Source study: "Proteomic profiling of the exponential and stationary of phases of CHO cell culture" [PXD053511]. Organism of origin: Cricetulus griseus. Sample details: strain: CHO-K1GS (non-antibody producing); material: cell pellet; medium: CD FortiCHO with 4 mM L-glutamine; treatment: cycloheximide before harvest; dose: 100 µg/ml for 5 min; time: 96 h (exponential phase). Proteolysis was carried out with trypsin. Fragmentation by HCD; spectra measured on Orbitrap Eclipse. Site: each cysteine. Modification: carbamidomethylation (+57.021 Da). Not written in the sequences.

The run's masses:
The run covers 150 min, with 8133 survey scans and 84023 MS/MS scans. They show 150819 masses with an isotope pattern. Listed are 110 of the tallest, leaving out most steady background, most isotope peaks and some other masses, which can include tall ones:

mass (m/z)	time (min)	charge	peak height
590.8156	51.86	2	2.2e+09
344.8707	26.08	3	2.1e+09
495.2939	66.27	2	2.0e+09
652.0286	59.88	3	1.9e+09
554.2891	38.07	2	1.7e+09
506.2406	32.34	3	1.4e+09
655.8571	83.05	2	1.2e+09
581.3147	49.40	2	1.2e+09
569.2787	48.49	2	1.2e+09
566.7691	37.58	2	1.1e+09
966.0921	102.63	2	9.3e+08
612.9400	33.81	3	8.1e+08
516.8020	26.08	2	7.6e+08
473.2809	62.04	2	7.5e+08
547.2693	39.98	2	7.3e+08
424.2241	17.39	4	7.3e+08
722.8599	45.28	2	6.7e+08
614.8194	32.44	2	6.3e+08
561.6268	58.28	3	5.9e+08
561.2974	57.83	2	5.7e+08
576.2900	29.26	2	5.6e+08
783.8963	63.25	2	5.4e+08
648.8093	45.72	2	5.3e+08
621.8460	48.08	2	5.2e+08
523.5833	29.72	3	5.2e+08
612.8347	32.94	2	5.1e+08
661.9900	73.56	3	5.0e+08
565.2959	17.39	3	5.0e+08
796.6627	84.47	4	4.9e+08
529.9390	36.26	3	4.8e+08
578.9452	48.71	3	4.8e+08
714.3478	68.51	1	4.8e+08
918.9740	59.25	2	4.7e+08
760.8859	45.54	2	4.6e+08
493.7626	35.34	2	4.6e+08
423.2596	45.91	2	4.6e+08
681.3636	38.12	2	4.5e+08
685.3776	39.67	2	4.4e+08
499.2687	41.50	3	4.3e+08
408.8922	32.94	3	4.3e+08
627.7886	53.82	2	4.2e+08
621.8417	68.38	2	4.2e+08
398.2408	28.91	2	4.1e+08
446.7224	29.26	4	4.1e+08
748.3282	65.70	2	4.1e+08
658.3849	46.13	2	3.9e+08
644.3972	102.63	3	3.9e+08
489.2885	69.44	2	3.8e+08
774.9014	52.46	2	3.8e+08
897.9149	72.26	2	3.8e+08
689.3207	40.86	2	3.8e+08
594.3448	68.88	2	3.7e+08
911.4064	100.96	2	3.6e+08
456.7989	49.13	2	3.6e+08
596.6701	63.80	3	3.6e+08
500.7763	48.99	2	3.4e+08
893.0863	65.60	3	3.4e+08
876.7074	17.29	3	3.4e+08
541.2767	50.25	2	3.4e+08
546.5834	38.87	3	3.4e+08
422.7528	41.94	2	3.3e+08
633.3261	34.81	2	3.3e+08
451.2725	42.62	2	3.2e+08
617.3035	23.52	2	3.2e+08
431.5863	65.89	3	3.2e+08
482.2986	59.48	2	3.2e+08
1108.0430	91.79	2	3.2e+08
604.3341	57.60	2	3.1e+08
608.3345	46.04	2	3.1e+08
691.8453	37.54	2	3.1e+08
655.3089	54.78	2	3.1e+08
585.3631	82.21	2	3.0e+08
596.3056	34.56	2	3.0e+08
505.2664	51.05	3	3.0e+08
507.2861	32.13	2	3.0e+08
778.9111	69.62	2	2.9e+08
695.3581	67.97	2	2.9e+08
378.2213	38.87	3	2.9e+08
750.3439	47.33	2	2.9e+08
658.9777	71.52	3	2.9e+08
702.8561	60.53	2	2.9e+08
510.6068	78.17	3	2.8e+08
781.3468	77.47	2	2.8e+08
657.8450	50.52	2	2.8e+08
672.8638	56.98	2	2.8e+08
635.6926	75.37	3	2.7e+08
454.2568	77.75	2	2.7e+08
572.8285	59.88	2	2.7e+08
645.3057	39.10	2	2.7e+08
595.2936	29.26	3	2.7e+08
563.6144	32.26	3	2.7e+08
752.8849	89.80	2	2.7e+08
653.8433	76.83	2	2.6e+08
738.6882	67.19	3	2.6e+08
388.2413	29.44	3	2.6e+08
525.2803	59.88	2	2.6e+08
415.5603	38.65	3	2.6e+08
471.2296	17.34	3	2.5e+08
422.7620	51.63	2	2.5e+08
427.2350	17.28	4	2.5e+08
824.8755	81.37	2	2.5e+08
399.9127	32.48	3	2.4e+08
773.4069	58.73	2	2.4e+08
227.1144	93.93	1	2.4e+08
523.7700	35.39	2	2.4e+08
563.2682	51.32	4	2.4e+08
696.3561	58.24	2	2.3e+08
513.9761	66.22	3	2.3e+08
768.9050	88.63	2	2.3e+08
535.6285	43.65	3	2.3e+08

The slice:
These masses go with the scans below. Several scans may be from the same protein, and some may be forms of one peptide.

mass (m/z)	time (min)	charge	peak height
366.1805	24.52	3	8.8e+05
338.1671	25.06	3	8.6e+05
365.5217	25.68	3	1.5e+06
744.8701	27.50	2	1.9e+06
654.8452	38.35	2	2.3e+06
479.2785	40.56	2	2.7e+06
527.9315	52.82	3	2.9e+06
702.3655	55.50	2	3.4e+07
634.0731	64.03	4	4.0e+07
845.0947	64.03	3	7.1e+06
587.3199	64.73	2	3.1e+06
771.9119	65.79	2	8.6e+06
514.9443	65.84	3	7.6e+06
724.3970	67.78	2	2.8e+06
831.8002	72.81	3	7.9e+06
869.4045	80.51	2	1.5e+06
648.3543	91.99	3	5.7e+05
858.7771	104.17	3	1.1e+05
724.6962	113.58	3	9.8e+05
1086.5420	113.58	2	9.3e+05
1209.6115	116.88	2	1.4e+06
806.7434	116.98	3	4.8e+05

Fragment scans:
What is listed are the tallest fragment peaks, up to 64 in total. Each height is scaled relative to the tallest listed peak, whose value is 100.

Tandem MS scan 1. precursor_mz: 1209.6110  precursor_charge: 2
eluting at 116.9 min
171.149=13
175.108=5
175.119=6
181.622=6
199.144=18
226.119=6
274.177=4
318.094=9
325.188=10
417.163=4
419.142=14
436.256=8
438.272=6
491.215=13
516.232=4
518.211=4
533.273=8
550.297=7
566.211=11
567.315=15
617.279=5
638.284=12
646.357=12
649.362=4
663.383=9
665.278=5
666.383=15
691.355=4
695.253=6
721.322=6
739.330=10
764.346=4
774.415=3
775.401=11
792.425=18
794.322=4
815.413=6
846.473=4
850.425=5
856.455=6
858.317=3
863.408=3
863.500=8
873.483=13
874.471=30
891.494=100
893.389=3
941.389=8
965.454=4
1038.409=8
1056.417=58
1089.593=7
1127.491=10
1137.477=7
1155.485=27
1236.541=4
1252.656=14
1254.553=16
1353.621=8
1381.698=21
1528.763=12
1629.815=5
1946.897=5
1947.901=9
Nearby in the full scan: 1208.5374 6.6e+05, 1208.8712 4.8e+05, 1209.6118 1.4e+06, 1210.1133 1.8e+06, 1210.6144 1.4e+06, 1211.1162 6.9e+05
Assignments: 175.11 = y2 +VG | 274.18 = y3 +V | 226.12 = b3 +GPA | 436.26 = b5 +PL | 550.30 = b6 +N | 663.38 = b7 +L | 792.43 = b8 +E | 891.49 = b9 +V | 1089.59 = b11 +PT | 1252.66 = b12 +Y | 1381.70 = b13 +E | 1528.76 = b14 +F | 1629.82 = b15 +T | 1946.90 = b18 +SDD | 533.27 = b6-NH3 | 646.36 = b7-NH3 | 774.42 = b8-H2O | 775.40 = b8-NH3 | 873.48 = b9-H2O | 874.47 = b9-NH3 | 863.50 = a9 | 171.15 = internal-VV-CO | 199.14 = internal-VV | 318.09 = internal-SDD | 325.19 = internal-PLN | 417.16 = internal-SDDV | 419.14 = internal-TSDD | 438.27 = internal-PLNL | 491.22 = internal-PTYE | 567.32 = internal-PLNLE | 638.28 = internal-PTYEF | 666.38 = internal-PLNLEV | 739.33 = internal-PTYEFT | 1947.90 = b18 M+1
Candidates, best first:
  GPAPLNLEVPTYEFTSDDVVVVG | 0.99

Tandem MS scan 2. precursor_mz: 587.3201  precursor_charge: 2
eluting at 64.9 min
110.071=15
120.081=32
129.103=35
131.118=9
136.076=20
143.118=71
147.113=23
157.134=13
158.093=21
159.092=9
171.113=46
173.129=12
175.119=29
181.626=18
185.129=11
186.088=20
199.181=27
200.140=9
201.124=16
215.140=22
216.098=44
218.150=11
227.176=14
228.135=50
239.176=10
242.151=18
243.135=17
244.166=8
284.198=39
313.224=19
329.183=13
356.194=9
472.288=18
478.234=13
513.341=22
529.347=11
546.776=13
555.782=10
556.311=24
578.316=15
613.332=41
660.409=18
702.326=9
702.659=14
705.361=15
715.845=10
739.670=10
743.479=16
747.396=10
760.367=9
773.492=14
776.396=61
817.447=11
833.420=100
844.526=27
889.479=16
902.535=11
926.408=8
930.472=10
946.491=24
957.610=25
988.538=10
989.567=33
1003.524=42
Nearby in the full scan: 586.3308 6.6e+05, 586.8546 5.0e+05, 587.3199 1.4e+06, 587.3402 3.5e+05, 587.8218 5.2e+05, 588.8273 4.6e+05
Assignments: 147.11 = y1 +K | 218.15 = y2 +A | 478.23 = y4 +ME | 705.36 = y6 +NL | 776.40 = y7 +A | 833.42 = y8 +G | 1003.52 = y10 +GL | 171.11 = b2 +GL | 228.14 = b3 +G | 129.10 = y1-H2O | 201.12 = y2-NH3 | 329.18 = y3-H2O | 143.12 = a2 | 200.14 = a3 | 578.32 = prec-H2O^2 | 242.15 = internal-LGA | 284.20 = internal-LGL | 356.19 = internal-LGAN
Candidates, best first:
  GLGLGANLMEAK | 0.99

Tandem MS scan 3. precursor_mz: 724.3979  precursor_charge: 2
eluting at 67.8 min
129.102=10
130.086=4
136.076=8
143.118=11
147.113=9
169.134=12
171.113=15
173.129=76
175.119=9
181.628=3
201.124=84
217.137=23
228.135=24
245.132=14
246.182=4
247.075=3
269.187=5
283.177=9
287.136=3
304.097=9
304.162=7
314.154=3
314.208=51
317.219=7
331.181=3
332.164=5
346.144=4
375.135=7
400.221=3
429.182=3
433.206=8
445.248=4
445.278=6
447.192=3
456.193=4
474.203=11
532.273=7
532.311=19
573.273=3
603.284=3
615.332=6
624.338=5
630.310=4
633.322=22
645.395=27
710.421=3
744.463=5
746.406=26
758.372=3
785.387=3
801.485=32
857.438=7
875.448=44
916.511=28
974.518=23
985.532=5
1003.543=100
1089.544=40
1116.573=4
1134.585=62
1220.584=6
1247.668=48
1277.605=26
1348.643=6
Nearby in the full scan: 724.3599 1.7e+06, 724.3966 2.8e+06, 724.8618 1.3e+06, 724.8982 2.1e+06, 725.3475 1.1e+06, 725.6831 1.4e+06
Assignments: 147.11 = y1 +K | 246.18 = y2 +V | 317.22 = y3 +A | 445.28 = y4 +Q | 532.31 = y5 +S | 645.40 = y6 +L | 744.46 = y7 +V | 801.49 = y8 +G | 916.51 = y9 +D | 1003.54 = y10 +S | 1134.59 = y11 +M | 1247.67 = y12 +L | 624.34 = y12^2 | 201.12 = b2 +TV | 314.21 = b3 +L | 445.25 = b4 +M | 129.10 = y1-H2O | 130.09 = y1-NH3 | 985.53 = y10-H2O | 1116.57 = y11-H2O | 615.33 = y12-H2O^2 | 785.39 = b8-H2O | 173.13 = a2 | 217.14 = internal-LM-CO | 245.13 = internal-LM | 287.14 = internal-SQA | 314.15 = internal-LMS-H2O | 332.16 = internal-LMS | 400.22 = internal-LSQA | 447.19 = internal-LMSD
Candidates, best first:
  TVLMSDGVLSQAVK | 0.99
Probably mixed in: VAGMDVELTVEER, charge 2, m/z 724.36; its peaks: 171.11 = b2 | 175.12 = y1 | 228.14 = b3 | 304.16 = y2 | 433.21 = y3 | 474.20 = b5 | 532.27 = y4 | 573.27 = b6 | 633.32 = y5 | 746.41 = y6 | 875.45 = y7 | 974.52 = y8 | 1089.54 = y9 | 1220.58 = y10 | 1277.61 = y11 | 1348.64 = y12

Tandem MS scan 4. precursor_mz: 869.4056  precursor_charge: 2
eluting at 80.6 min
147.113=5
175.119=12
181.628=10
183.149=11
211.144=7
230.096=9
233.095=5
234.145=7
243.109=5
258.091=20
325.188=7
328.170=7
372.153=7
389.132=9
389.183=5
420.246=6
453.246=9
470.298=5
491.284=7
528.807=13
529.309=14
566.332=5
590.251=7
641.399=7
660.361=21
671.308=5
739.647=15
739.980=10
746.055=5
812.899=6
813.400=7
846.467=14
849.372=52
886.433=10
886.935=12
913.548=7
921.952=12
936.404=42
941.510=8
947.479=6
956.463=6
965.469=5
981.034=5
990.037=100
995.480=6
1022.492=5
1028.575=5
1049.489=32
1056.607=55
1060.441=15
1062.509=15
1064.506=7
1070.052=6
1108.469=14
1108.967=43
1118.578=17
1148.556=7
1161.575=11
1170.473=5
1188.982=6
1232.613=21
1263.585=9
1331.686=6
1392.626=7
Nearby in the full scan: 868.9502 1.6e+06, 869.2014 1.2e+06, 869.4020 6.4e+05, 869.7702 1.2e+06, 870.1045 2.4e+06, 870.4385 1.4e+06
Assignments: 175.12 = y1 +R | 849.37 = y7 | 936.40 = y8 +S | 1049.49 = y9 +L | 1148.56 = y10 +V | 1263.59 = y11 +D | 1392.63 = y12 +E | 233.10 = b2 +MT | 590.25 = b5 +IED | 328.17 = b3-H2O | 671.31 = b6-H2O
Candidates, best first:
  MTIEDVLSPGTCVCR | 0.99
Probably mixed in: VLKEVEGMTPEHCIFASNTSALPINQIASVSK, charge 4, m/z 868.45; its peaks: 147.11 = y1 | 234.15 = y2 | 420.25 = y4 | 470.30 = b4 | 491.28 = y5 | 846.47 = y8 | 1056.61 = y10

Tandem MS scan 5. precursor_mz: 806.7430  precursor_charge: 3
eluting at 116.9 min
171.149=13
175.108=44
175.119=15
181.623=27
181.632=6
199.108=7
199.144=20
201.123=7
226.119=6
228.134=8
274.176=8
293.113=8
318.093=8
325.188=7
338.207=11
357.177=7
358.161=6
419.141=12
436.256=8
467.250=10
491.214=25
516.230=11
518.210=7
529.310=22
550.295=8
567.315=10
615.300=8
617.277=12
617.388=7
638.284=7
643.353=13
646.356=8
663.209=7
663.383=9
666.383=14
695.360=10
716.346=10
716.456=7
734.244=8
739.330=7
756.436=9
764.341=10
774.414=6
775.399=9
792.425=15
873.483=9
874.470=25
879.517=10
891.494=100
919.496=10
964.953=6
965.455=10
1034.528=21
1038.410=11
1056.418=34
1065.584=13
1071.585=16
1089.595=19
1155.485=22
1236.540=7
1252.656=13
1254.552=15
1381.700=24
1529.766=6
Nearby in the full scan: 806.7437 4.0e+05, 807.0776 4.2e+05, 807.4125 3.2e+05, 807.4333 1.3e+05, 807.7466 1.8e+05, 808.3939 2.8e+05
The same neutral mass as scan 1, at another charge and at about the same time. The peaks in common include scan 1's b7, b8, b9, b11, b12, b13, y2 and y3.
Assignments: 175.11 = y2 +VG | 274.18 = y3 +V | 226.12 = b3 +GPA | 436.26 = b5 +PL | 550.30 = b6 +N | 663.38 = b7 +L | 792.43 = b8 +E | 891.49 = b9 +V | 1089.60 = b11 +PT | 1252.66 = b12 +Y | 1381.70 = b13 +E | 646.36 = b7-NH3 | 774.41 = b8-H2O | 775.40 = b8-NH3 | 873.48 = b9-H2O | 874.47 = b9-NH3 | 1071.59 = b11-H2O | 318.09 = internal-SDD | 325.19 = internal-PLN | 357.18 = internal-NLE | 419.14 = internal-TSDD | 491.21 = internal-PTYE | 567.32 = internal-PLNLE | 638.28 = internal-PTYEF | 666.38 = internal-PLNLEV | 739.33 = internal-PTYEFT
Candidates, best first:
  GPAPLNLEVPTYEFTSDDVVVVG | 0.99

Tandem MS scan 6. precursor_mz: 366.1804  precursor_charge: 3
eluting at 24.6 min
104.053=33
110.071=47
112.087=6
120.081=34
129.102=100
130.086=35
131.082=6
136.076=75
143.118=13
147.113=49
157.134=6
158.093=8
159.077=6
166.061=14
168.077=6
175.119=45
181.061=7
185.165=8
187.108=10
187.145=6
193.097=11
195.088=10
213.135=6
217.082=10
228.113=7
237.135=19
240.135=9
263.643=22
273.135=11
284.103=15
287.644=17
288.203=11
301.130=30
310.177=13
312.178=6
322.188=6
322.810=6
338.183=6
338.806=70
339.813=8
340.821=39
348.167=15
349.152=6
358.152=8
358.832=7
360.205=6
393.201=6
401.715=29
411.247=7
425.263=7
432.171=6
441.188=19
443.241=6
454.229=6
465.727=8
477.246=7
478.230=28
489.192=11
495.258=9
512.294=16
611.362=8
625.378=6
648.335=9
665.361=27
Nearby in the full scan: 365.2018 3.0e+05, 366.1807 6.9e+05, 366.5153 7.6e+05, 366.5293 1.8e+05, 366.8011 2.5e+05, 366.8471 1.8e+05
Assignments: 147.11 = y1 +K | 310.18 = y2 +Y | 495.26 = y4 +QG | 665.36 = y6 +GI | 401.72 = y7^2 +H | 432.17 = b3 +MYH | 489.19 = b4 +G | 129.10 = y1-H2O | 130.09 = y1-NH3 | 477.25 = y4-H2O | 478.23 = y4-NH3 | 648.34 = y6-NH3 | 393.20 = y7-NH3^2 | 349.15 = internal-QGY | 358.15 = internal-YHG | 104.05 = imm(M) | 110.07 = imm(H) | 136.08 = imm(Y)
Candidates, best first:
  MYHGIQGYK | 0.99

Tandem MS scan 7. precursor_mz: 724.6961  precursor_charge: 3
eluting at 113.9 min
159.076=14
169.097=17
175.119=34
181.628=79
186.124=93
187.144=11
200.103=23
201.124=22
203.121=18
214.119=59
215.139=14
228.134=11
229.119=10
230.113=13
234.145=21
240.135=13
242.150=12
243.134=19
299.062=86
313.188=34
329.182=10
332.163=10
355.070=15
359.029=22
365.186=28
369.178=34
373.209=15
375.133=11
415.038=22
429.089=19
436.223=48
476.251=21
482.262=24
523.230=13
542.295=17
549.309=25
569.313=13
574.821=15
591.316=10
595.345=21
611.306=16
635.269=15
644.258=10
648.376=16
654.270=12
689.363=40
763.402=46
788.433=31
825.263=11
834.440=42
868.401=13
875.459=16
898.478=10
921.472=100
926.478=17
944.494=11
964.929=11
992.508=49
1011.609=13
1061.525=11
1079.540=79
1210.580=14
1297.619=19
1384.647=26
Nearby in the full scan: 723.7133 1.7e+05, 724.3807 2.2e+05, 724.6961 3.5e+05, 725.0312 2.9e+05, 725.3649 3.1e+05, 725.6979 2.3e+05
Assignments: 234.15 = y2 +SK | 365.19 = y3 +M | 436.22 = y4 +A | 549.31 = y5 +L | 648.38 = y6 +V | 763.40 = y7 +D | 834.44 = y8 +A | 921.47 = y9 +S | 992.51 = y10 +A | 1079.54 = y11 +S | 1210.58 = y12 +M | 1297.62 = y13 +S | 1384.65 = y14 +S | 214.12 = b2 +NV | 313.19 = b3 +V | 542.30 = b5 +TQ | 689.36 = b6 +F | 788.43 = b7 +V | 875.46 = b8 +S | 1061.53 = y11-H2O | 944.49 = b9-H2O | 186.12 = a2 | 159.08 = internal-SA | 201.12 = internal-VT | 230.11 = internal-TQ | 329.18 = internal-VTQ | 476.25 = internal-VTQF
Candidates, best first:
  NVVTQFVSSMSASADVLAMSK | 0.99

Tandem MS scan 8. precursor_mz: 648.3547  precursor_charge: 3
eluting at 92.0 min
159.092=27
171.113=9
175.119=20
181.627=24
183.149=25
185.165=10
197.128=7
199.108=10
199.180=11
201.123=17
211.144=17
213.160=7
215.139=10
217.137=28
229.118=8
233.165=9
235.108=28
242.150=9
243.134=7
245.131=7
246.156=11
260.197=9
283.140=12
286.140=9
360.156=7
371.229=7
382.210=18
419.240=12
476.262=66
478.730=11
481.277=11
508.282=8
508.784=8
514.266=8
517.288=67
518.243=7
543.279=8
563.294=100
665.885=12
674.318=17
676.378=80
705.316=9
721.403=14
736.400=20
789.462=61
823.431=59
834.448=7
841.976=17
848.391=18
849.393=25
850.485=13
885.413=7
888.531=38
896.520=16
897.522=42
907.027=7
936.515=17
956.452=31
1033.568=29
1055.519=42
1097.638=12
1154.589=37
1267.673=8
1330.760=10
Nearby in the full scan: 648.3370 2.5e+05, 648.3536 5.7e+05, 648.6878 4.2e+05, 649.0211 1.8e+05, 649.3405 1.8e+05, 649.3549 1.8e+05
Assignments: 175.12 = y1 +R | 419.24 = y3 +PF | 476.26 = y4 +G | 563.29 = y5 +S | 676.38 = y6 +L | 789.46 = y7 +I | 888.53 = y8 +V | 543.28 = b5 | 674.32 = b6 +M | 885.41 = b9 +PGG | 956.45 = b10 +A | 478.73 = b10^2 | 1055.52 = b11 +V | 1154.59 = b12 +V | 1267.67 = b13 +I | 1097.64 = y11-H2O | 171.11 = internal-GL | 185.17 = internal-VI-CO | 201.12 = internal-LS | 213.16 = internal-VI | 217.14 = internal-LM-CO | 245.13 = internal-LM | 283.14 = internal-PGGA | 371.23 = internal-ILSG | 382.21 = internal-PGGAV | 481.28 = internal-PGGAVV
Candidates, best first:
  DKEGLMPGGAVVILSGPFR | 0.99

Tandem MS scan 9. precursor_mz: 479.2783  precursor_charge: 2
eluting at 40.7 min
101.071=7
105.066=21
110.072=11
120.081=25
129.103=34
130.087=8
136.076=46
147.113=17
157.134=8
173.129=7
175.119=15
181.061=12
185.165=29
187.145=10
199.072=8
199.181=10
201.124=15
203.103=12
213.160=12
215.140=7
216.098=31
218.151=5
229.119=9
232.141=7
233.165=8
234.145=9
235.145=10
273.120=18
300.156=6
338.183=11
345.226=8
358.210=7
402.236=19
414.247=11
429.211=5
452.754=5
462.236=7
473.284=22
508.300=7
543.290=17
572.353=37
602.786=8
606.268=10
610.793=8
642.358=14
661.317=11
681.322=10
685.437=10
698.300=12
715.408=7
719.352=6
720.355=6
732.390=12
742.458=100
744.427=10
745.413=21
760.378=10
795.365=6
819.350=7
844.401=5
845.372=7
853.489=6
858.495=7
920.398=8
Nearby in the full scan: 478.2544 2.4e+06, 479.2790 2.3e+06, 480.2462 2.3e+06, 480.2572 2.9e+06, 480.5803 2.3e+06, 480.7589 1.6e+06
Assignments: 175.12 = y1 +R | 232.14 = y2 +G | 345.23 = y3 +L | 473.28 = y4 +Q | 572.35 = y5 +V | 685.44 = y6 +L | 742.46 = y7 +G | 216.10 = b2 +SQ | 273.12 = b3 +G | 853.49 = y8-NH3 | 199.07 = b2-NH3 | 101.07 = imm(Q)
Candidates, best first:
  SQGLVQLGR | 0.99

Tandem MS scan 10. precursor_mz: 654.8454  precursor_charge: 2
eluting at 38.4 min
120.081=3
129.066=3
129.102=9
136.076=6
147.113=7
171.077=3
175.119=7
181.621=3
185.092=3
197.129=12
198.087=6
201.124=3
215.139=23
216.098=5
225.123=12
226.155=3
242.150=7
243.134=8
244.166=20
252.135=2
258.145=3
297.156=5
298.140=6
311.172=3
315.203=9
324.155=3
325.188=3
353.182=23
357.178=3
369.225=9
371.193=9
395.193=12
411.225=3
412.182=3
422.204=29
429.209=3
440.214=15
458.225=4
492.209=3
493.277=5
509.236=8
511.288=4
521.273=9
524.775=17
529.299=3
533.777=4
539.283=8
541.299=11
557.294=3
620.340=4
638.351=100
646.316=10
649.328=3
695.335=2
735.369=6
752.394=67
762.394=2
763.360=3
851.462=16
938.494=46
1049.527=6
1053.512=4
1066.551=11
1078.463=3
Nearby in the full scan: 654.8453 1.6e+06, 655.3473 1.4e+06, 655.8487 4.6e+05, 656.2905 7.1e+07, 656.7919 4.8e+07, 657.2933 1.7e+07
Assignments: 147.11 = y1 +K | 244.17 = y2 +P | 315.20 = y3 +A | 541.30 = y5 +PE | 638.35 = y6 +P | 752.39 = y7 +N | 851.46 = y8 +V | 938.49 = y9 +S | 1066.55 = y10 +Q | 533.78 = y10^2 | 243.13 = b2 +EL | 371.19 = b3 +Q | 458.23 = b4 +S | 557.29 = b5 +V | 129.10 = y1-H2O | 226.16 = y2-H2O | 620.34 = y6-H2O | 735.37 = y7-NH3 | 1049.53 = y10-NH3 | 524.78 = y10-H2O^2 | 225.12 = b2-H2O | 353.18 = b3-H2O | 440.21 = b4-H2O | 539.28 = b5-H2O | 215.14 = a2 | 529.30 = a5 | 198.09 = internal-QS-H2O | 216.10 = internal-QS | 242.15 = internal-LQ | 298.14 = internal-PEA | 311.17 = internal-VNP | 324.16 = internal-PPE | 395.19 = internal-PPEA | 429.21 = internal-QSVN
Candidates, best first:
  ELQSVNPPEAPK | 0.99

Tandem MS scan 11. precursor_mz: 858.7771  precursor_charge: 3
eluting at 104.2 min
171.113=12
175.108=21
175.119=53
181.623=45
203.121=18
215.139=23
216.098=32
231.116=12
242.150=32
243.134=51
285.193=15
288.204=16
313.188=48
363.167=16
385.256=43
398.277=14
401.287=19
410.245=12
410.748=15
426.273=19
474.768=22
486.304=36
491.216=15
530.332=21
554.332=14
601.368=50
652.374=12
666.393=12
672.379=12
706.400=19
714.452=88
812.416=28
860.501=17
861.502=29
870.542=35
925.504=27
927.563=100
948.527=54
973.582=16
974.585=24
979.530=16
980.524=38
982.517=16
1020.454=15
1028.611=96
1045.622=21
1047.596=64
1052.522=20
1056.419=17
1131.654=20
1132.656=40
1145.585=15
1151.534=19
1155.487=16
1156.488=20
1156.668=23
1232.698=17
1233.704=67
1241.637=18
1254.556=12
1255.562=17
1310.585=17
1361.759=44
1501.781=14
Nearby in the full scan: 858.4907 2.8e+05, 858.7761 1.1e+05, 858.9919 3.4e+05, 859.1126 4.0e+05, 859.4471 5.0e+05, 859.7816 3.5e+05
Compared with scan 1, this peptide measures about 156.10 Da heavier. Recurring here: scan 1's y2. Shifted by that mass: scan 1's b6 to 706.40 (b7 here), b8 to 948.53 (b9 here), b9 to 1047.60 (b10 here).
Assignments: 175.11 = y2 +VG | 706.40 = b7 | 410.25 = b8^2 +L | 948.53 = b9 +E | 474.77 = b9^2 | 1047.60 = b10 +V | 1241.64 = b23-NH3^2
Candidates, best first:
  RGPAPLNLEVPTYEFTSDDVVVVG | 0.60
Probably mixed in: IGAAIQEELGYNCQTGGVIAEILR, charge 3, m/z 859.11; its peaks: 171.11 = b2 | 175.12 = y1 | 242.15 = b3 | 288.20 = y2 | 313.19 = b4 | 401.29 = y3 | 426.27 = b5 | 530.33 = y4 | 554.33 = b6 | 601.37 = y5 | 714.45 = y6 | 812.42 = b8 | 870.54 = y8 | 925.50 = b9 | 927.56 = y9 | 982.52 = b10 | 1028.61 = y10 | 1145.59 = b11 | 1156.67 = y11

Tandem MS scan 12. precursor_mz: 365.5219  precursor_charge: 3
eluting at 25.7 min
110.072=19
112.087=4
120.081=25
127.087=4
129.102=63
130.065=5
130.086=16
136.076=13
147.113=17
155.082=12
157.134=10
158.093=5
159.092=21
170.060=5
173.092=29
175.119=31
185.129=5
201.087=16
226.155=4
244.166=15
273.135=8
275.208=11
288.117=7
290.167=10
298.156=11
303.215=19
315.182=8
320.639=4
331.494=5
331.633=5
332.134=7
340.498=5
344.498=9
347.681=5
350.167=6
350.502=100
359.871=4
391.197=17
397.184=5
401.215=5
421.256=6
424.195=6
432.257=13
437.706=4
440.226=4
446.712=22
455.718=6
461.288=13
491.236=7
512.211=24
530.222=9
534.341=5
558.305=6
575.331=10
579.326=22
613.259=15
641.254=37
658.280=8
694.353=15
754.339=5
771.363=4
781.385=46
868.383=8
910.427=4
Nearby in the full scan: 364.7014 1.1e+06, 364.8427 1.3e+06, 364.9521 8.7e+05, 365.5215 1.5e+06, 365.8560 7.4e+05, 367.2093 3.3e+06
Assignments: 175.12 = y1 +R | 303.22 = y2 +K | 432.26 = y3 +E | 579.33 = y4 +F | 290.17 = y4^2 | 694.35 = y5 +D | 347.68 = y5^2 | 781.39 = y6 +S | 391.20 = y6^2 | 910.43 = y7 +E | 455.72 = y7^2 | 491.24 = y8^2 +A | 185.13 = b2 +IA | 158.09 = y1-NH3 | 446.71 = y7-H2O^2 | 157.13 = a2 | 288.12 = internal-AES | 112.09 = imm(R-NH3) | 120.08 = imm(F)
Candidates, best first:
  IAESDFEKR | 0.99

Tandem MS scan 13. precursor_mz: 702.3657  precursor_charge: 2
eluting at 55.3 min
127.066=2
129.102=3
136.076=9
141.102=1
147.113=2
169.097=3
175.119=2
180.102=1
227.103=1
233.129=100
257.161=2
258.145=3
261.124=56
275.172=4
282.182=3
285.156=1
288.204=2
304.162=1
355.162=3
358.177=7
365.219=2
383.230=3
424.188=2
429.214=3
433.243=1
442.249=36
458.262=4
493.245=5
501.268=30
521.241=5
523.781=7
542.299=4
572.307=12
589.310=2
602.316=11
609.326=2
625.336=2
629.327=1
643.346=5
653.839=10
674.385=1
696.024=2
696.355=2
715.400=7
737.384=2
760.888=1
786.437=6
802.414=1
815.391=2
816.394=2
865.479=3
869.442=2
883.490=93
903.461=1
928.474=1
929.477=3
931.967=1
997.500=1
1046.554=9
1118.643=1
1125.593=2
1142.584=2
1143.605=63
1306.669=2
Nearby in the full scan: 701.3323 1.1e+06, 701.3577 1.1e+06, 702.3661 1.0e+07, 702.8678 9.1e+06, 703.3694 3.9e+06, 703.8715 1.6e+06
Assignments: 147.11 = y1 +K | 275.17 = y2 +Q | 501.27 = y4 +PE | 602.32 = y5 +T | 715.40 = y6 +L | 786.44 = y7 +A | 883.49 = y8 +P | 442.25 = y8^2 | 1046.55 = y9 +Y | 523.78 = y9^2 | 1143.61 = y10 +P | 572.31 = y10^2 | 1306.67 = y11 +Y | 653.84 = y11^2 | 261.12 = b2 +PY | 358.18 = b3 +P | 521.24 = b4 +Y | 802.41 = b7 +PAL | 903.46 = b8 +T | 129.10 = y1-H2O | 257.16 = y2-H2O | 258.15 = y2-NH3 | 865.48 = y8-H2O | 433.24 = y8-H2O^2 | 1125.59 = y10-H2O | 233.13 = a2 | 493.25 = a4 | 141.10 = internal-PA-CO | 169.10 = internal-PA | 227.10 = internal-PE | 282.18 = internal-PAL | 355.16 = internal-PEQ | 383.23 = internal-PALT | 424.19 = internal-YPY | 429.21 = internal-PYPA | 542.30 = internal-PYPAL | 609.33 = internal-PALTPE | 643.35 = internal-PYPALT | 136.08 = imm(Y)
Candidates, best first:
  PYPYPALTPEQK | 0.99

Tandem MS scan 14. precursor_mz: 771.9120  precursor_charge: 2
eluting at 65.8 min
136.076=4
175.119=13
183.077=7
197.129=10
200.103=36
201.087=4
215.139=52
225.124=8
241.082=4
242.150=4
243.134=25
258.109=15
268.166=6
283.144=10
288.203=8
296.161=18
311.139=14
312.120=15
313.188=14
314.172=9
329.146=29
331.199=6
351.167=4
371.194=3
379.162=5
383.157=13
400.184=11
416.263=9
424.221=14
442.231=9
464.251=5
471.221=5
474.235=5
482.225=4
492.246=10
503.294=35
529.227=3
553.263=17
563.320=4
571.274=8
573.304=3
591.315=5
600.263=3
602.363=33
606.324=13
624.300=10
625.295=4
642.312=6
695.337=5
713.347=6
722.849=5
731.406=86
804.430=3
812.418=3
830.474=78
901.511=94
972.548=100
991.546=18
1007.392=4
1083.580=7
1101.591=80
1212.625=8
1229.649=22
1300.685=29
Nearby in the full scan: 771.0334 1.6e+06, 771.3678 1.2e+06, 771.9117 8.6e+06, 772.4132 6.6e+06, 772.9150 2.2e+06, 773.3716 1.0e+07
Assignments: 175.12 = y1 +R | 288.20 = y2 +L | 416.26 = y3 +Q | 503.29 = y4 +S | 602.36 = y5 +V | 731.41 = y6 +E | 830.47 = y7 +V | 901.51 = y8 +A | 972.55 = y9 +A | 1101.59 = y10 +E | 1229.65 = y11 +Q | 1300.69 = y12 +A | 243.13 = b2 +EI | 314.17 = b3 +A | 442.23 = b4 +Q | 571.27 = b5 +E | 642.31 = b6 +A | 713.35 = b7 +A | 812.42 = b8 +V | 1083.58 = y10-H2O | 1212.63 = y11-NH3 | 606.32 = y11-H2O^2 | 225.12 = b2-H2O | 296.16 = b3-H2O | 424.22 = b4-H2O | 553.26 = b5-H2O | 624.30 = b6-H2O | 695.34 = b7-H2O | 215.14 = a2 | 183.08 = internal-EA-H2O | 200.10 = internal-AQ | 201.09 = internal-EA | 242.15 = internal-QL | 258.11 = internal-QE | 313.19 = internal-IAQ | 329.15 = internal-AQE | 371.19 = internal-EAAV | 400.18 = internal-AQEA
Candidates, best first:
  EIAQEAAVEVSQLR | 0.99

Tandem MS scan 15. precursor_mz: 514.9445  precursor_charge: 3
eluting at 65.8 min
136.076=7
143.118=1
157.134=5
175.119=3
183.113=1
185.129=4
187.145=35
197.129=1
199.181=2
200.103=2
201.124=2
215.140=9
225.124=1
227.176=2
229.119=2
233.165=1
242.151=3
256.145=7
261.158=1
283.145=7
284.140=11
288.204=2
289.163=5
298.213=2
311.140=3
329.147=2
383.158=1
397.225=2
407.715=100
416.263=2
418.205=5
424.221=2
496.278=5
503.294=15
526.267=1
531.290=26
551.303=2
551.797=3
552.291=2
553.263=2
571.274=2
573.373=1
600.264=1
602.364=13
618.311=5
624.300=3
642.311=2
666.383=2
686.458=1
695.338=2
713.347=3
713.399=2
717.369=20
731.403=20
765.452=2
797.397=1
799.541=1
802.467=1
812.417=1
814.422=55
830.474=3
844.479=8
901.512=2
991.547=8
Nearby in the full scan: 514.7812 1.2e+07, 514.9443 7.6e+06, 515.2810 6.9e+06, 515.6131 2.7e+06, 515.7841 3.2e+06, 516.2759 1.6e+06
Same neutral mass as scan 14, in a different charge state and at about the same time. Recurring here: that scan's y1, y2, y3, y4, y5, y6, y7 and y8.
Assignments: 175.12 = y1 +R | 288.20 = y2 +L | 416.26 = y3 +Q | 503.29 = y4 +S | 602.36 = y5 +V | 731.40 = y6 +E | 830.47 = y7 +V | 901.51 = y8 +A | 551.30 = y10^2 +EA | 571.27 = b5 | 642.31 = b6 +A | 713.35 = b7 +A | 812.42 = b8 +V | 713.40 = y6-H2O | 225.12 = b2-H2O | 424.22 = b4-H2O | 553.26 = b5-H2O | 624.30 = b6-H2O | 695.34 = b7-H2O | 215.14 = a2 | 242.15 = internal-AAV | 329.15 = internal-AQE
Candidates, best first:
  EIAQEAAVEVSQLR | 0.99
Probably mixed in: TIPWLENR, charge 2, m/z 514.78; its peaks: 289.16 = y2 | 418.21 = y3 | 531.29 = y4 | 717.37 = y5 | 814.42 = y6

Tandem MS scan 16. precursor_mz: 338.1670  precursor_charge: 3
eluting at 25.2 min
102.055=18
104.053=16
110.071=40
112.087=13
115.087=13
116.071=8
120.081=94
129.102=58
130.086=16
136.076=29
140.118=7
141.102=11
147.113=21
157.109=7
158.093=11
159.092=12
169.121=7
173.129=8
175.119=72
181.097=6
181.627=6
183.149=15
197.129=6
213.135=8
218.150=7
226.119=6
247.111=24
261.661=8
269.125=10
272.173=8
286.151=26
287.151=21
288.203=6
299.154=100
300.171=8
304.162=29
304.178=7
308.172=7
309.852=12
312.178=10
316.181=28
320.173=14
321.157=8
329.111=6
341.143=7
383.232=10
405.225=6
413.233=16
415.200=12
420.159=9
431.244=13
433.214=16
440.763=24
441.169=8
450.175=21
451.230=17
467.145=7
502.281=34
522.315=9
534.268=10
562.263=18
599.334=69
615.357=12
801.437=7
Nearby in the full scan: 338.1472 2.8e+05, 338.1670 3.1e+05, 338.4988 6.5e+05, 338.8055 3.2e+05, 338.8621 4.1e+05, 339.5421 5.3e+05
Assignments: 175.12 = y1 +R | 304.16 = y2 +E | 451.23 = y3 +F | 226.12 = y3^2 | 304.18 = b2 +FR | 562.26 = b4 +EE | 157.11 = y1-H2O | 158.09 = y1-NH3 | 286.15 = y2-H2O | 287.15 = b2-NH3 | 405.23 = a3 | 534.27 = a4 | 102.06 = imm(E) | 112.09 = imm(R-NH3) | 120.08 = imm(F)
Candidates, best first:
  FREEFER | 0.99

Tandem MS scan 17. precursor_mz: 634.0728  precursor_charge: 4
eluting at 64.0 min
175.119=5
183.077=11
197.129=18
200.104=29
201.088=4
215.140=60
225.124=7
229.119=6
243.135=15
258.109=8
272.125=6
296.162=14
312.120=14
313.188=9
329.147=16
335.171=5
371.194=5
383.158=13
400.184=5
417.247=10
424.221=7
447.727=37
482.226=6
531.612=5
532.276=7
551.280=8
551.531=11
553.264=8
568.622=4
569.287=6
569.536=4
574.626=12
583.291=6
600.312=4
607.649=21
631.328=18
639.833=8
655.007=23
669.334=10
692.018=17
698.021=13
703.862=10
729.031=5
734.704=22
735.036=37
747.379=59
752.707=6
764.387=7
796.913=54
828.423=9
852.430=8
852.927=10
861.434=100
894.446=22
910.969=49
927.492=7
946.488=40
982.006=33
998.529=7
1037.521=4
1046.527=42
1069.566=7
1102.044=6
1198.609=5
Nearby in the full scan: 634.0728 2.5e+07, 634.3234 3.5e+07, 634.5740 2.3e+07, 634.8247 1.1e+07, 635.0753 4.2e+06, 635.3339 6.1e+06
Assignments: 175.12 = y1 +R | 417.25 = y3 +LE | 532.28 = y4 +D | 669.33 = y5 +H | 335.17 = y5^2 | 894.45 = y7 +PQ | 447.73 = y7^2 | 583.29 = y9^2 +RD | 639.83 = y10^2 +L | 703.86 = y11^2 +Q | 747.38 = y12^2 +S | 796.91 = y13^2 +V | 531.61 = y13^3 | 861.43 = y14^2 +E | 574.63 = y14^3 | 910.97 = y15^2 +V | 607.65 = y15^3 | 946.49 = y16^2 +A | 631.33 = y16^3 | 982.01 = y17^2 +A | 655.01 = y17^3 | 1046.53 = y18^2 +E | 698.02 = y18^3 | 764.39 = y20^3 +AQ | 243.14 = b2 +EI | 852.43 = y14-H2O^2 | 852.93 = y14-NH3^2 | 1037.52 = y18-H2O^2 | 1102.04 = y19-NH3^2 | 225.12 = b2-H2O | 296.16 = b3-H2O | 424.22 = b4-H2O | 553.26 = b5-H2O | 215.14 = a2 | 183.08 = internal-EA-H2O | 200.10 = internal-AQ | 201.09 = internal-EA | 229.12 = internal-VE | 258.11 = internal-QE | 272.13 = internal-EAA | 313.19 = internal-IAQ | 329.15 = internal-AQE | 371.19 = internal-EAAV | 400.18 = internal-AQEA
Candidates, best first:
  EIAQEAAVEVSQLRDPQHDLER | 0.99

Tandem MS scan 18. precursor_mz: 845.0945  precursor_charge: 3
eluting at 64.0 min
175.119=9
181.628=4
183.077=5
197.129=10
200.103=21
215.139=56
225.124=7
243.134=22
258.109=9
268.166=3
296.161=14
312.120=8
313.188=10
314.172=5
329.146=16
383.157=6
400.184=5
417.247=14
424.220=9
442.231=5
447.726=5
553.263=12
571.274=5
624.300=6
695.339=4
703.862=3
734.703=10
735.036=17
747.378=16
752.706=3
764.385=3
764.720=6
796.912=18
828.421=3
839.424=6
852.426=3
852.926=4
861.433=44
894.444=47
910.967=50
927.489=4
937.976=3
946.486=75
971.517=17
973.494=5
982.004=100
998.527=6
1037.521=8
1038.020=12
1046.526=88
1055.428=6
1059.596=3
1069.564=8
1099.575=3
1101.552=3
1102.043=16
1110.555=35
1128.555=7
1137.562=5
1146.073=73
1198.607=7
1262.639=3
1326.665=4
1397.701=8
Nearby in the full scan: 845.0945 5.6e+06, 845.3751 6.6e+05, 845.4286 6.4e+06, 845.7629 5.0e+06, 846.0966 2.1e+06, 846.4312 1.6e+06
Same neutral mass as scan 17, at another charge and at about the same time. Recurring here: scan 17's y12^2, y13^2, y14^2, y15^2, y16^2, y17^2, y18^2 and y20^3.
Assignments: 175.12 = y1 +R | 417.25 = y3 +LE | 894.44 = y7 | 447.73 = y7^2 | 703.86 = y11^2 | 747.38 = y12^2 +S | 796.91 = y13^2 +V | 861.43 = y14^2 +E | 910.97 = y15^2 +V | 946.49 = y16^2 +A | 982.00 = y17^2 +A | 1046.53 = y18^2 +E | 1110.56 = y19^2 +Q | 1146.07 = y20^2 +A | 764.39 = y20^3 | 243.13 = b2 +EI | 314.17 = b3 +A | 442.23 = b4 +Q | 571.27 = b5 +E | 852.43 = y14-H2O^2 | 852.93 = y14-NH3^2 | 937.98 = y16-NH3^2 | 973.49 = y17-NH3^2 | 1037.52 = y18-H2O^2 | 1038.02 = y18-NH3^2 | 1101.55 = y19-H2O^2 | 1102.04 = y19-NH3^2 | 1137.56 = y20-NH3^2 | 225.12 = b2-H2O | 296.16 = b3-H2O | 424.22 = b4-H2O | 553.26 = b5-H2O | 624.30 = b6-H2O | 695.34 = b7-H2O | 215.14 = a2 | 839.42 = prec-NH3^3 | 200.10 = internal-AQ | 258.11 = internal-QE | 313.19 = internal-IAQ | 329.15 = internal-AQE | 400.18 = internal-AQEA | 764.72 = y20^3 M+1
Candidates, best first:
  EIAQEAAVEVSQLRDPQHDLER | 0.99

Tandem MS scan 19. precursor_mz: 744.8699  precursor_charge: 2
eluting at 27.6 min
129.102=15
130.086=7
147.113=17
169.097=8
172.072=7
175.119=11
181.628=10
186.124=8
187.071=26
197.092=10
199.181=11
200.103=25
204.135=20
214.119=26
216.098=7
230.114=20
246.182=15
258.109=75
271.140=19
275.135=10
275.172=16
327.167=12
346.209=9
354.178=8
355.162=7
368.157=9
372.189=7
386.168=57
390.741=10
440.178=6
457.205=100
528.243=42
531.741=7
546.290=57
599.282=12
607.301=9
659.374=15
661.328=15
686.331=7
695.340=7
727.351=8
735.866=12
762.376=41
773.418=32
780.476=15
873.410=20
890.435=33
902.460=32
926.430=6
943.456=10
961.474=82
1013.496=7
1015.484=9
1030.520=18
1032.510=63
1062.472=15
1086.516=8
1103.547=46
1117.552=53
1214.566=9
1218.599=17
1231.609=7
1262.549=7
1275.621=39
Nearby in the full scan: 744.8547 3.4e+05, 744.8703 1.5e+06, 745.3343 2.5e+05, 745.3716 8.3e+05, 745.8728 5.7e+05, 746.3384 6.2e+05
Assignments: 147.11 = y1 +K | 246.18 = y2 +V | 546.29 = y5 +GNE | 659.37 = y6 +I | 773.42 = y7 +N | 902.46 = y8 +E | 1030.52 = y9 +Q | 1117.55 = y10 +S | 1218.60 = y11 +T | 1275.62 = y12 +G | 695.34 = y13^2 +N | 214.12 = b2 +VN | 271.14 = b3 +G | 372.19 = b4 +T | 943.46 = b9 | 129.10 = y1-H2O | 130.09 = y1-NH3 | 1013.50 = y9-NH3 | 686.33 = y13-H2O^2 | 197.09 = b2-NH3 | 354.18 = b4-H2O | 355.16 = b4-NH3 | 926.43 = b9-NH3 | 186.12 = a2 | 735.87 = prec-H2O^2
Candidates, best first:
  VNGTSQENIGNEVK | 0.99

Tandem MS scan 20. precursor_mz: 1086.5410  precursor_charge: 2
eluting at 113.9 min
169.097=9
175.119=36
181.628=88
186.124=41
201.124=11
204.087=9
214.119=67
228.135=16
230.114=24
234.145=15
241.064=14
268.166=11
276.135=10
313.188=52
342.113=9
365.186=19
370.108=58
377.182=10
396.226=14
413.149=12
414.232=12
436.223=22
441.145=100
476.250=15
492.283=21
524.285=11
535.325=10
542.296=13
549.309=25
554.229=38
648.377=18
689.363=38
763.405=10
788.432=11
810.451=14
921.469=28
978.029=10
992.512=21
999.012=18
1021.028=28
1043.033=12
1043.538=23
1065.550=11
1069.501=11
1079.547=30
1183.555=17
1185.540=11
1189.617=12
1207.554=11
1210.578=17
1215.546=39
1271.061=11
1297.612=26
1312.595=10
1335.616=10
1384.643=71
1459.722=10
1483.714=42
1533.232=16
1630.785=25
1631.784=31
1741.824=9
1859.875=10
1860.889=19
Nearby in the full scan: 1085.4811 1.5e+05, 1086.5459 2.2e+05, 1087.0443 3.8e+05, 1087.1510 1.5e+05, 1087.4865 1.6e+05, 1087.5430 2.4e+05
The same neutral mass as scan 7, in a different charge state and at about the same time. Shared peaks include scan 7's y6, y7, y9, y10, y11, y12, y13 and y14.
Assignments: 234.15 = y2 +SK | 365.19 = y3 +M | 436.22 = y4 +A | 549.31 = y5 +L | 648.38 = y6 +V | 763.41 = y7 +D | 921.47 = y9 +SA | 992.51 = y10 +A | 1079.55 = y11 +S | 1210.58 = y12 +M | 1297.61 = y13 +S | 1384.64 = y14 +S | 1483.71 = y15 +V | 1630.79 = y16 +F | 1859.88 = y18 +TQ | 214.12 = b2 +NV | 313.19 = b3 +V | 414.23 = b4 +T | 542.30 = b5 +Q | 689.36 = b6 +F | 788.43 = b7 +V | 1741.82 = y17-NH3 | 396.23 = b4-H2O | 524.29 = b5-H2O | 186.12 = a2 | 201.12 = internal-VT | 230.11 = internal-TQ | 276.14 = internal-QF | 377.18 = internal-TQF | 476.25 = internal-VTQF | 1631.78 = y16 M+1 | 1860.89 = y18 M+1
Candidates, best first:
  NVVTQFVSSMSASADVLAMSK | 0.99

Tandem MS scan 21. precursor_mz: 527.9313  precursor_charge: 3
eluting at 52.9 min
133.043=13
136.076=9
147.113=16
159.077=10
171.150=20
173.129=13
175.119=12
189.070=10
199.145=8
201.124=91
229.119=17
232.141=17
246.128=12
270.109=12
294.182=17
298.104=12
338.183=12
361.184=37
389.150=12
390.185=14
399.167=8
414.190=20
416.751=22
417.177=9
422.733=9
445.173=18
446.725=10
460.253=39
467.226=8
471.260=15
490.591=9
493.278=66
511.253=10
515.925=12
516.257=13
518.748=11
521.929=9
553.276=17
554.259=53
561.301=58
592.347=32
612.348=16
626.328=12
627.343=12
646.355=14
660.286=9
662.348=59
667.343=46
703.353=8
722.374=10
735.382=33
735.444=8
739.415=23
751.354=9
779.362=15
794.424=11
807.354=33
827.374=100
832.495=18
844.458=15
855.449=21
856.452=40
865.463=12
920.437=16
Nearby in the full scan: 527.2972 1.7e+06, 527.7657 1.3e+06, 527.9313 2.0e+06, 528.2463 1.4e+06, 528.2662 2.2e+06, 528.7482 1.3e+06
Assignments: 175.12 = y1 +R | 232.14 = y2 +G | 361.18 = y3 +E | 460.25 = y4 +V | 561.30 = y5 +T | 662.35 = y6 +T | 159.08 = b2 +AS | 660.29 = b6 | 807.35 = b7 +F | 920.44 = b8 +L | 703.35 = y12-H2O^2 | 270.11 = b3-H2O | 779.36 = a7 | 521.93 = prec-H2O^3
Candidates, best first:
  ASEEKDFLTTVEGR | 0.99
Probably mixed in: DICLSEYR, charge 2, m/z 528.25; its peaks: 229.12 = b2 | 338.18 = y2 | 389.15 = b3 | 467.23 = y3 | 554.26 = y4 | 667.34 = y5 | 827.37 = y6

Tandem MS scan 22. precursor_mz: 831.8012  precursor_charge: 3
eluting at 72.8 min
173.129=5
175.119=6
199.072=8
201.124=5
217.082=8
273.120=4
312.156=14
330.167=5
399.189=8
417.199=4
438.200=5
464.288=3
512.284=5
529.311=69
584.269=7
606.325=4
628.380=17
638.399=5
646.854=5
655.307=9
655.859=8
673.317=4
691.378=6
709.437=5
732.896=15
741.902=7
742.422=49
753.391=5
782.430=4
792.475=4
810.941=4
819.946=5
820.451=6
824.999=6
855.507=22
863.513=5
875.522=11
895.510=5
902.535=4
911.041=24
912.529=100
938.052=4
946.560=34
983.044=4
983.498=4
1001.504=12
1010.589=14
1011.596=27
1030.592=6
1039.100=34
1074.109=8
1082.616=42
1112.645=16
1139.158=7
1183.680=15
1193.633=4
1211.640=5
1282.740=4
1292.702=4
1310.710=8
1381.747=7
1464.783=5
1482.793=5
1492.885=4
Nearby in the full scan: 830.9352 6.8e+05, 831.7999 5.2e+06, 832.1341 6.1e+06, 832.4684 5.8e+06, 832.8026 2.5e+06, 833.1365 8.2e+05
Assignments: 175.12 = y1 +R | 529.31 = y5 | 628.38 = y6 +V | 742.42 = y7 +N | 855.51 = y8 +L | 912.53 = y9 +G | 1011.60 = y10 +V | 1112.65 = y11 +T | 1183.68 = y12 +A | 1282.74 = y13 +V | 1492.89 = y15 +PL | 825.00 = y16^2 +R | 875.52 = y17^2 +T | 911.04 = y18^2 +A | 946.56 = y19^2 +A | 1010.59 = y20^2 +Q | 1039.10 = y21^2 +G | 1082.62 = y22^2 +S | 1139.16 = y23^2 +L | 217.08 = b2 +ES | 330.17 = b3 +L | 417.20 = b4 +S | 673.32 = b7 +GQA | 1001.50 = b10 +ATR | 1211.64 = b12 +PL | 606.33 = b12^2 | 1310.71 = b13 +V | 655.86 = b13^2 | 1381.75 = b14 +A | 691.38 = b14^2 | 1482.79 = b15 +T | 741.90 = b15^2 | 819.95 = b17^2 +VG | 983.04 = b20^2 +LNV | 512.28 = y5-NH3 | 895.51 = y9-NH3 | 902.54 = y18-NH3^2 | 938.05 = y19-NH3^2 | 1030.59 = y21-NH3^2 | 1074.11 = y22-NH3^2 | 199.07 = b2-H2O | 312.16 = b3-H2O | 399.19 = b4-H2O | 584.27 = b6-H2O | 655.31 = b7-H2O | 983.50 = b10-H2O | 1193.63 = b12-H2O | 1292.70 = b13-H2O | 646.85 = b13-H2O^2 | 1464.78 = b15-H2O | 732.90 = b15-H2O^2 | 782.43 = b16-H2O^2 | 810.94 = b17-H2O^2 | 173.13 = internal-SL-CO | 201.12 = internal-SL | 273.12 = internal-SGQ | 820.45 = b17^2 M+1
Candidates, best first:
  ESLSGQAATRPLVATVGLNVPASVR | 0.99

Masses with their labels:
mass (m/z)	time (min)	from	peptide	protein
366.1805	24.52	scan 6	MYHGIQGYK	Phyh
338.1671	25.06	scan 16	FREEFER	Phyh
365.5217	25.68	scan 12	IAESDFEKR	Dnajc7
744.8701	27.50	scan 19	VNGTSQENIGNEVK	Phyh
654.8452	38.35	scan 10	ELQSVNPPEAPK	Gpkow
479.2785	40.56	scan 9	SQGLVQLGR	Gpkow
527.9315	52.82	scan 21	ASEEKDFLTTVEGR	Gpkow
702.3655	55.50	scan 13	PYPYPALTPEQK	Aldoa
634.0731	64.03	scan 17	EIAQEAAVEVSQLRDPQHDLER	Cytochrome b-c1 complex subunit Rieske, mitochondrial (A0A8C2LKR8)
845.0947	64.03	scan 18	EIAQEAAVEVSQLRDPQHDLER	Cytochrome b-c1 complex subunit Rieske, mitochondrial (A0A8C2LKR8)
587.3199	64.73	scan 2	GLGLGANLMEAK	Gpkow
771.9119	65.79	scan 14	EIAQEAAVEVSQLR	Cytochrome b-c1 complex subunit Rieske, mitochondrial (A0A8C2LKR8)
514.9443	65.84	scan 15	EIAQEAAVEVSQLR	Cytochrome b-c1 complex subunit Rieske, mitochondrial (A0A8C2LKR8)
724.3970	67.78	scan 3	TVLMSDGVLSQAVK	Gpkow
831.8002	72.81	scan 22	ESLSGQAATRPLVATVGLNVPASVR	Cytochrome b-c1 complex subunit Rieske, mitochondrial (A0A8C2LKR8)
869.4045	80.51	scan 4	MTIEDVLSPGTCVCR	Gpkow
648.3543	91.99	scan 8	DKEGLMPGGAVVILSGPFR	Gpkow
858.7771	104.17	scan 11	RGPAPLNLEVPTYEFTSDDVVVVG (uncertain)	Cytochrome b-c1 complex subunit Rieske, mitochondrial (A0A8C2LKR8), if the peptide is right
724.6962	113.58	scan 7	NVVTQFVSSMSASADVLAMSK	Cytochrome b-c1 complex subunit Rieske, mitochondrial (A0A8C2LKR8)
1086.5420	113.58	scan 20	NVVTQFVSSMSASADVLAMSK	Cytochrome b-c1 complex subunit Rieske, mitochondrial (A0A8C2LKR8)
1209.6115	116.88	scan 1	GPAPLNLEVPTYEFTSDDVVVVG	Cytochrome b-c1 complex subunit Rieske, mitochondrial (A0A8C2LKR8)
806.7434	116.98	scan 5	GPAPLNLEVPTYEFTSDDVVVVG	Cytochrome b-c1 complex subunit Rieske, mitochondrial (A0A8C2LKR8)

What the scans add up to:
- Scans 1, 5, 7, 14, 15, 17, 18, 20 and 22: 5 peptides of Cytochrome b-c1 complex subunit Rieske, mitochondrial (LOC100759002, A0A8C2LKR8). These scans cover residues 53-77, 131-151, 183-204 and 252-274 of its 274 residues. Scan 11 may belong here too.
- Scans 2, 3, 4, 8, 9, 10 and 21: 7 peptides of G-patch domain and KOW motifs-containing protein (Gpkow, G3HNC0). These scans cover residues 40-65, 93-106, 202-213, 233-251, 389-403 and 452-460 of its 484 residues.
- Scans 6, 16 and 19: 3 peptides of Phytanoyl-CoA dioxygenase, peroxisomal (Phyh, G3GVQ7). These scans cover residues 81-87, 232-240 and 292-305 of its 338 residues.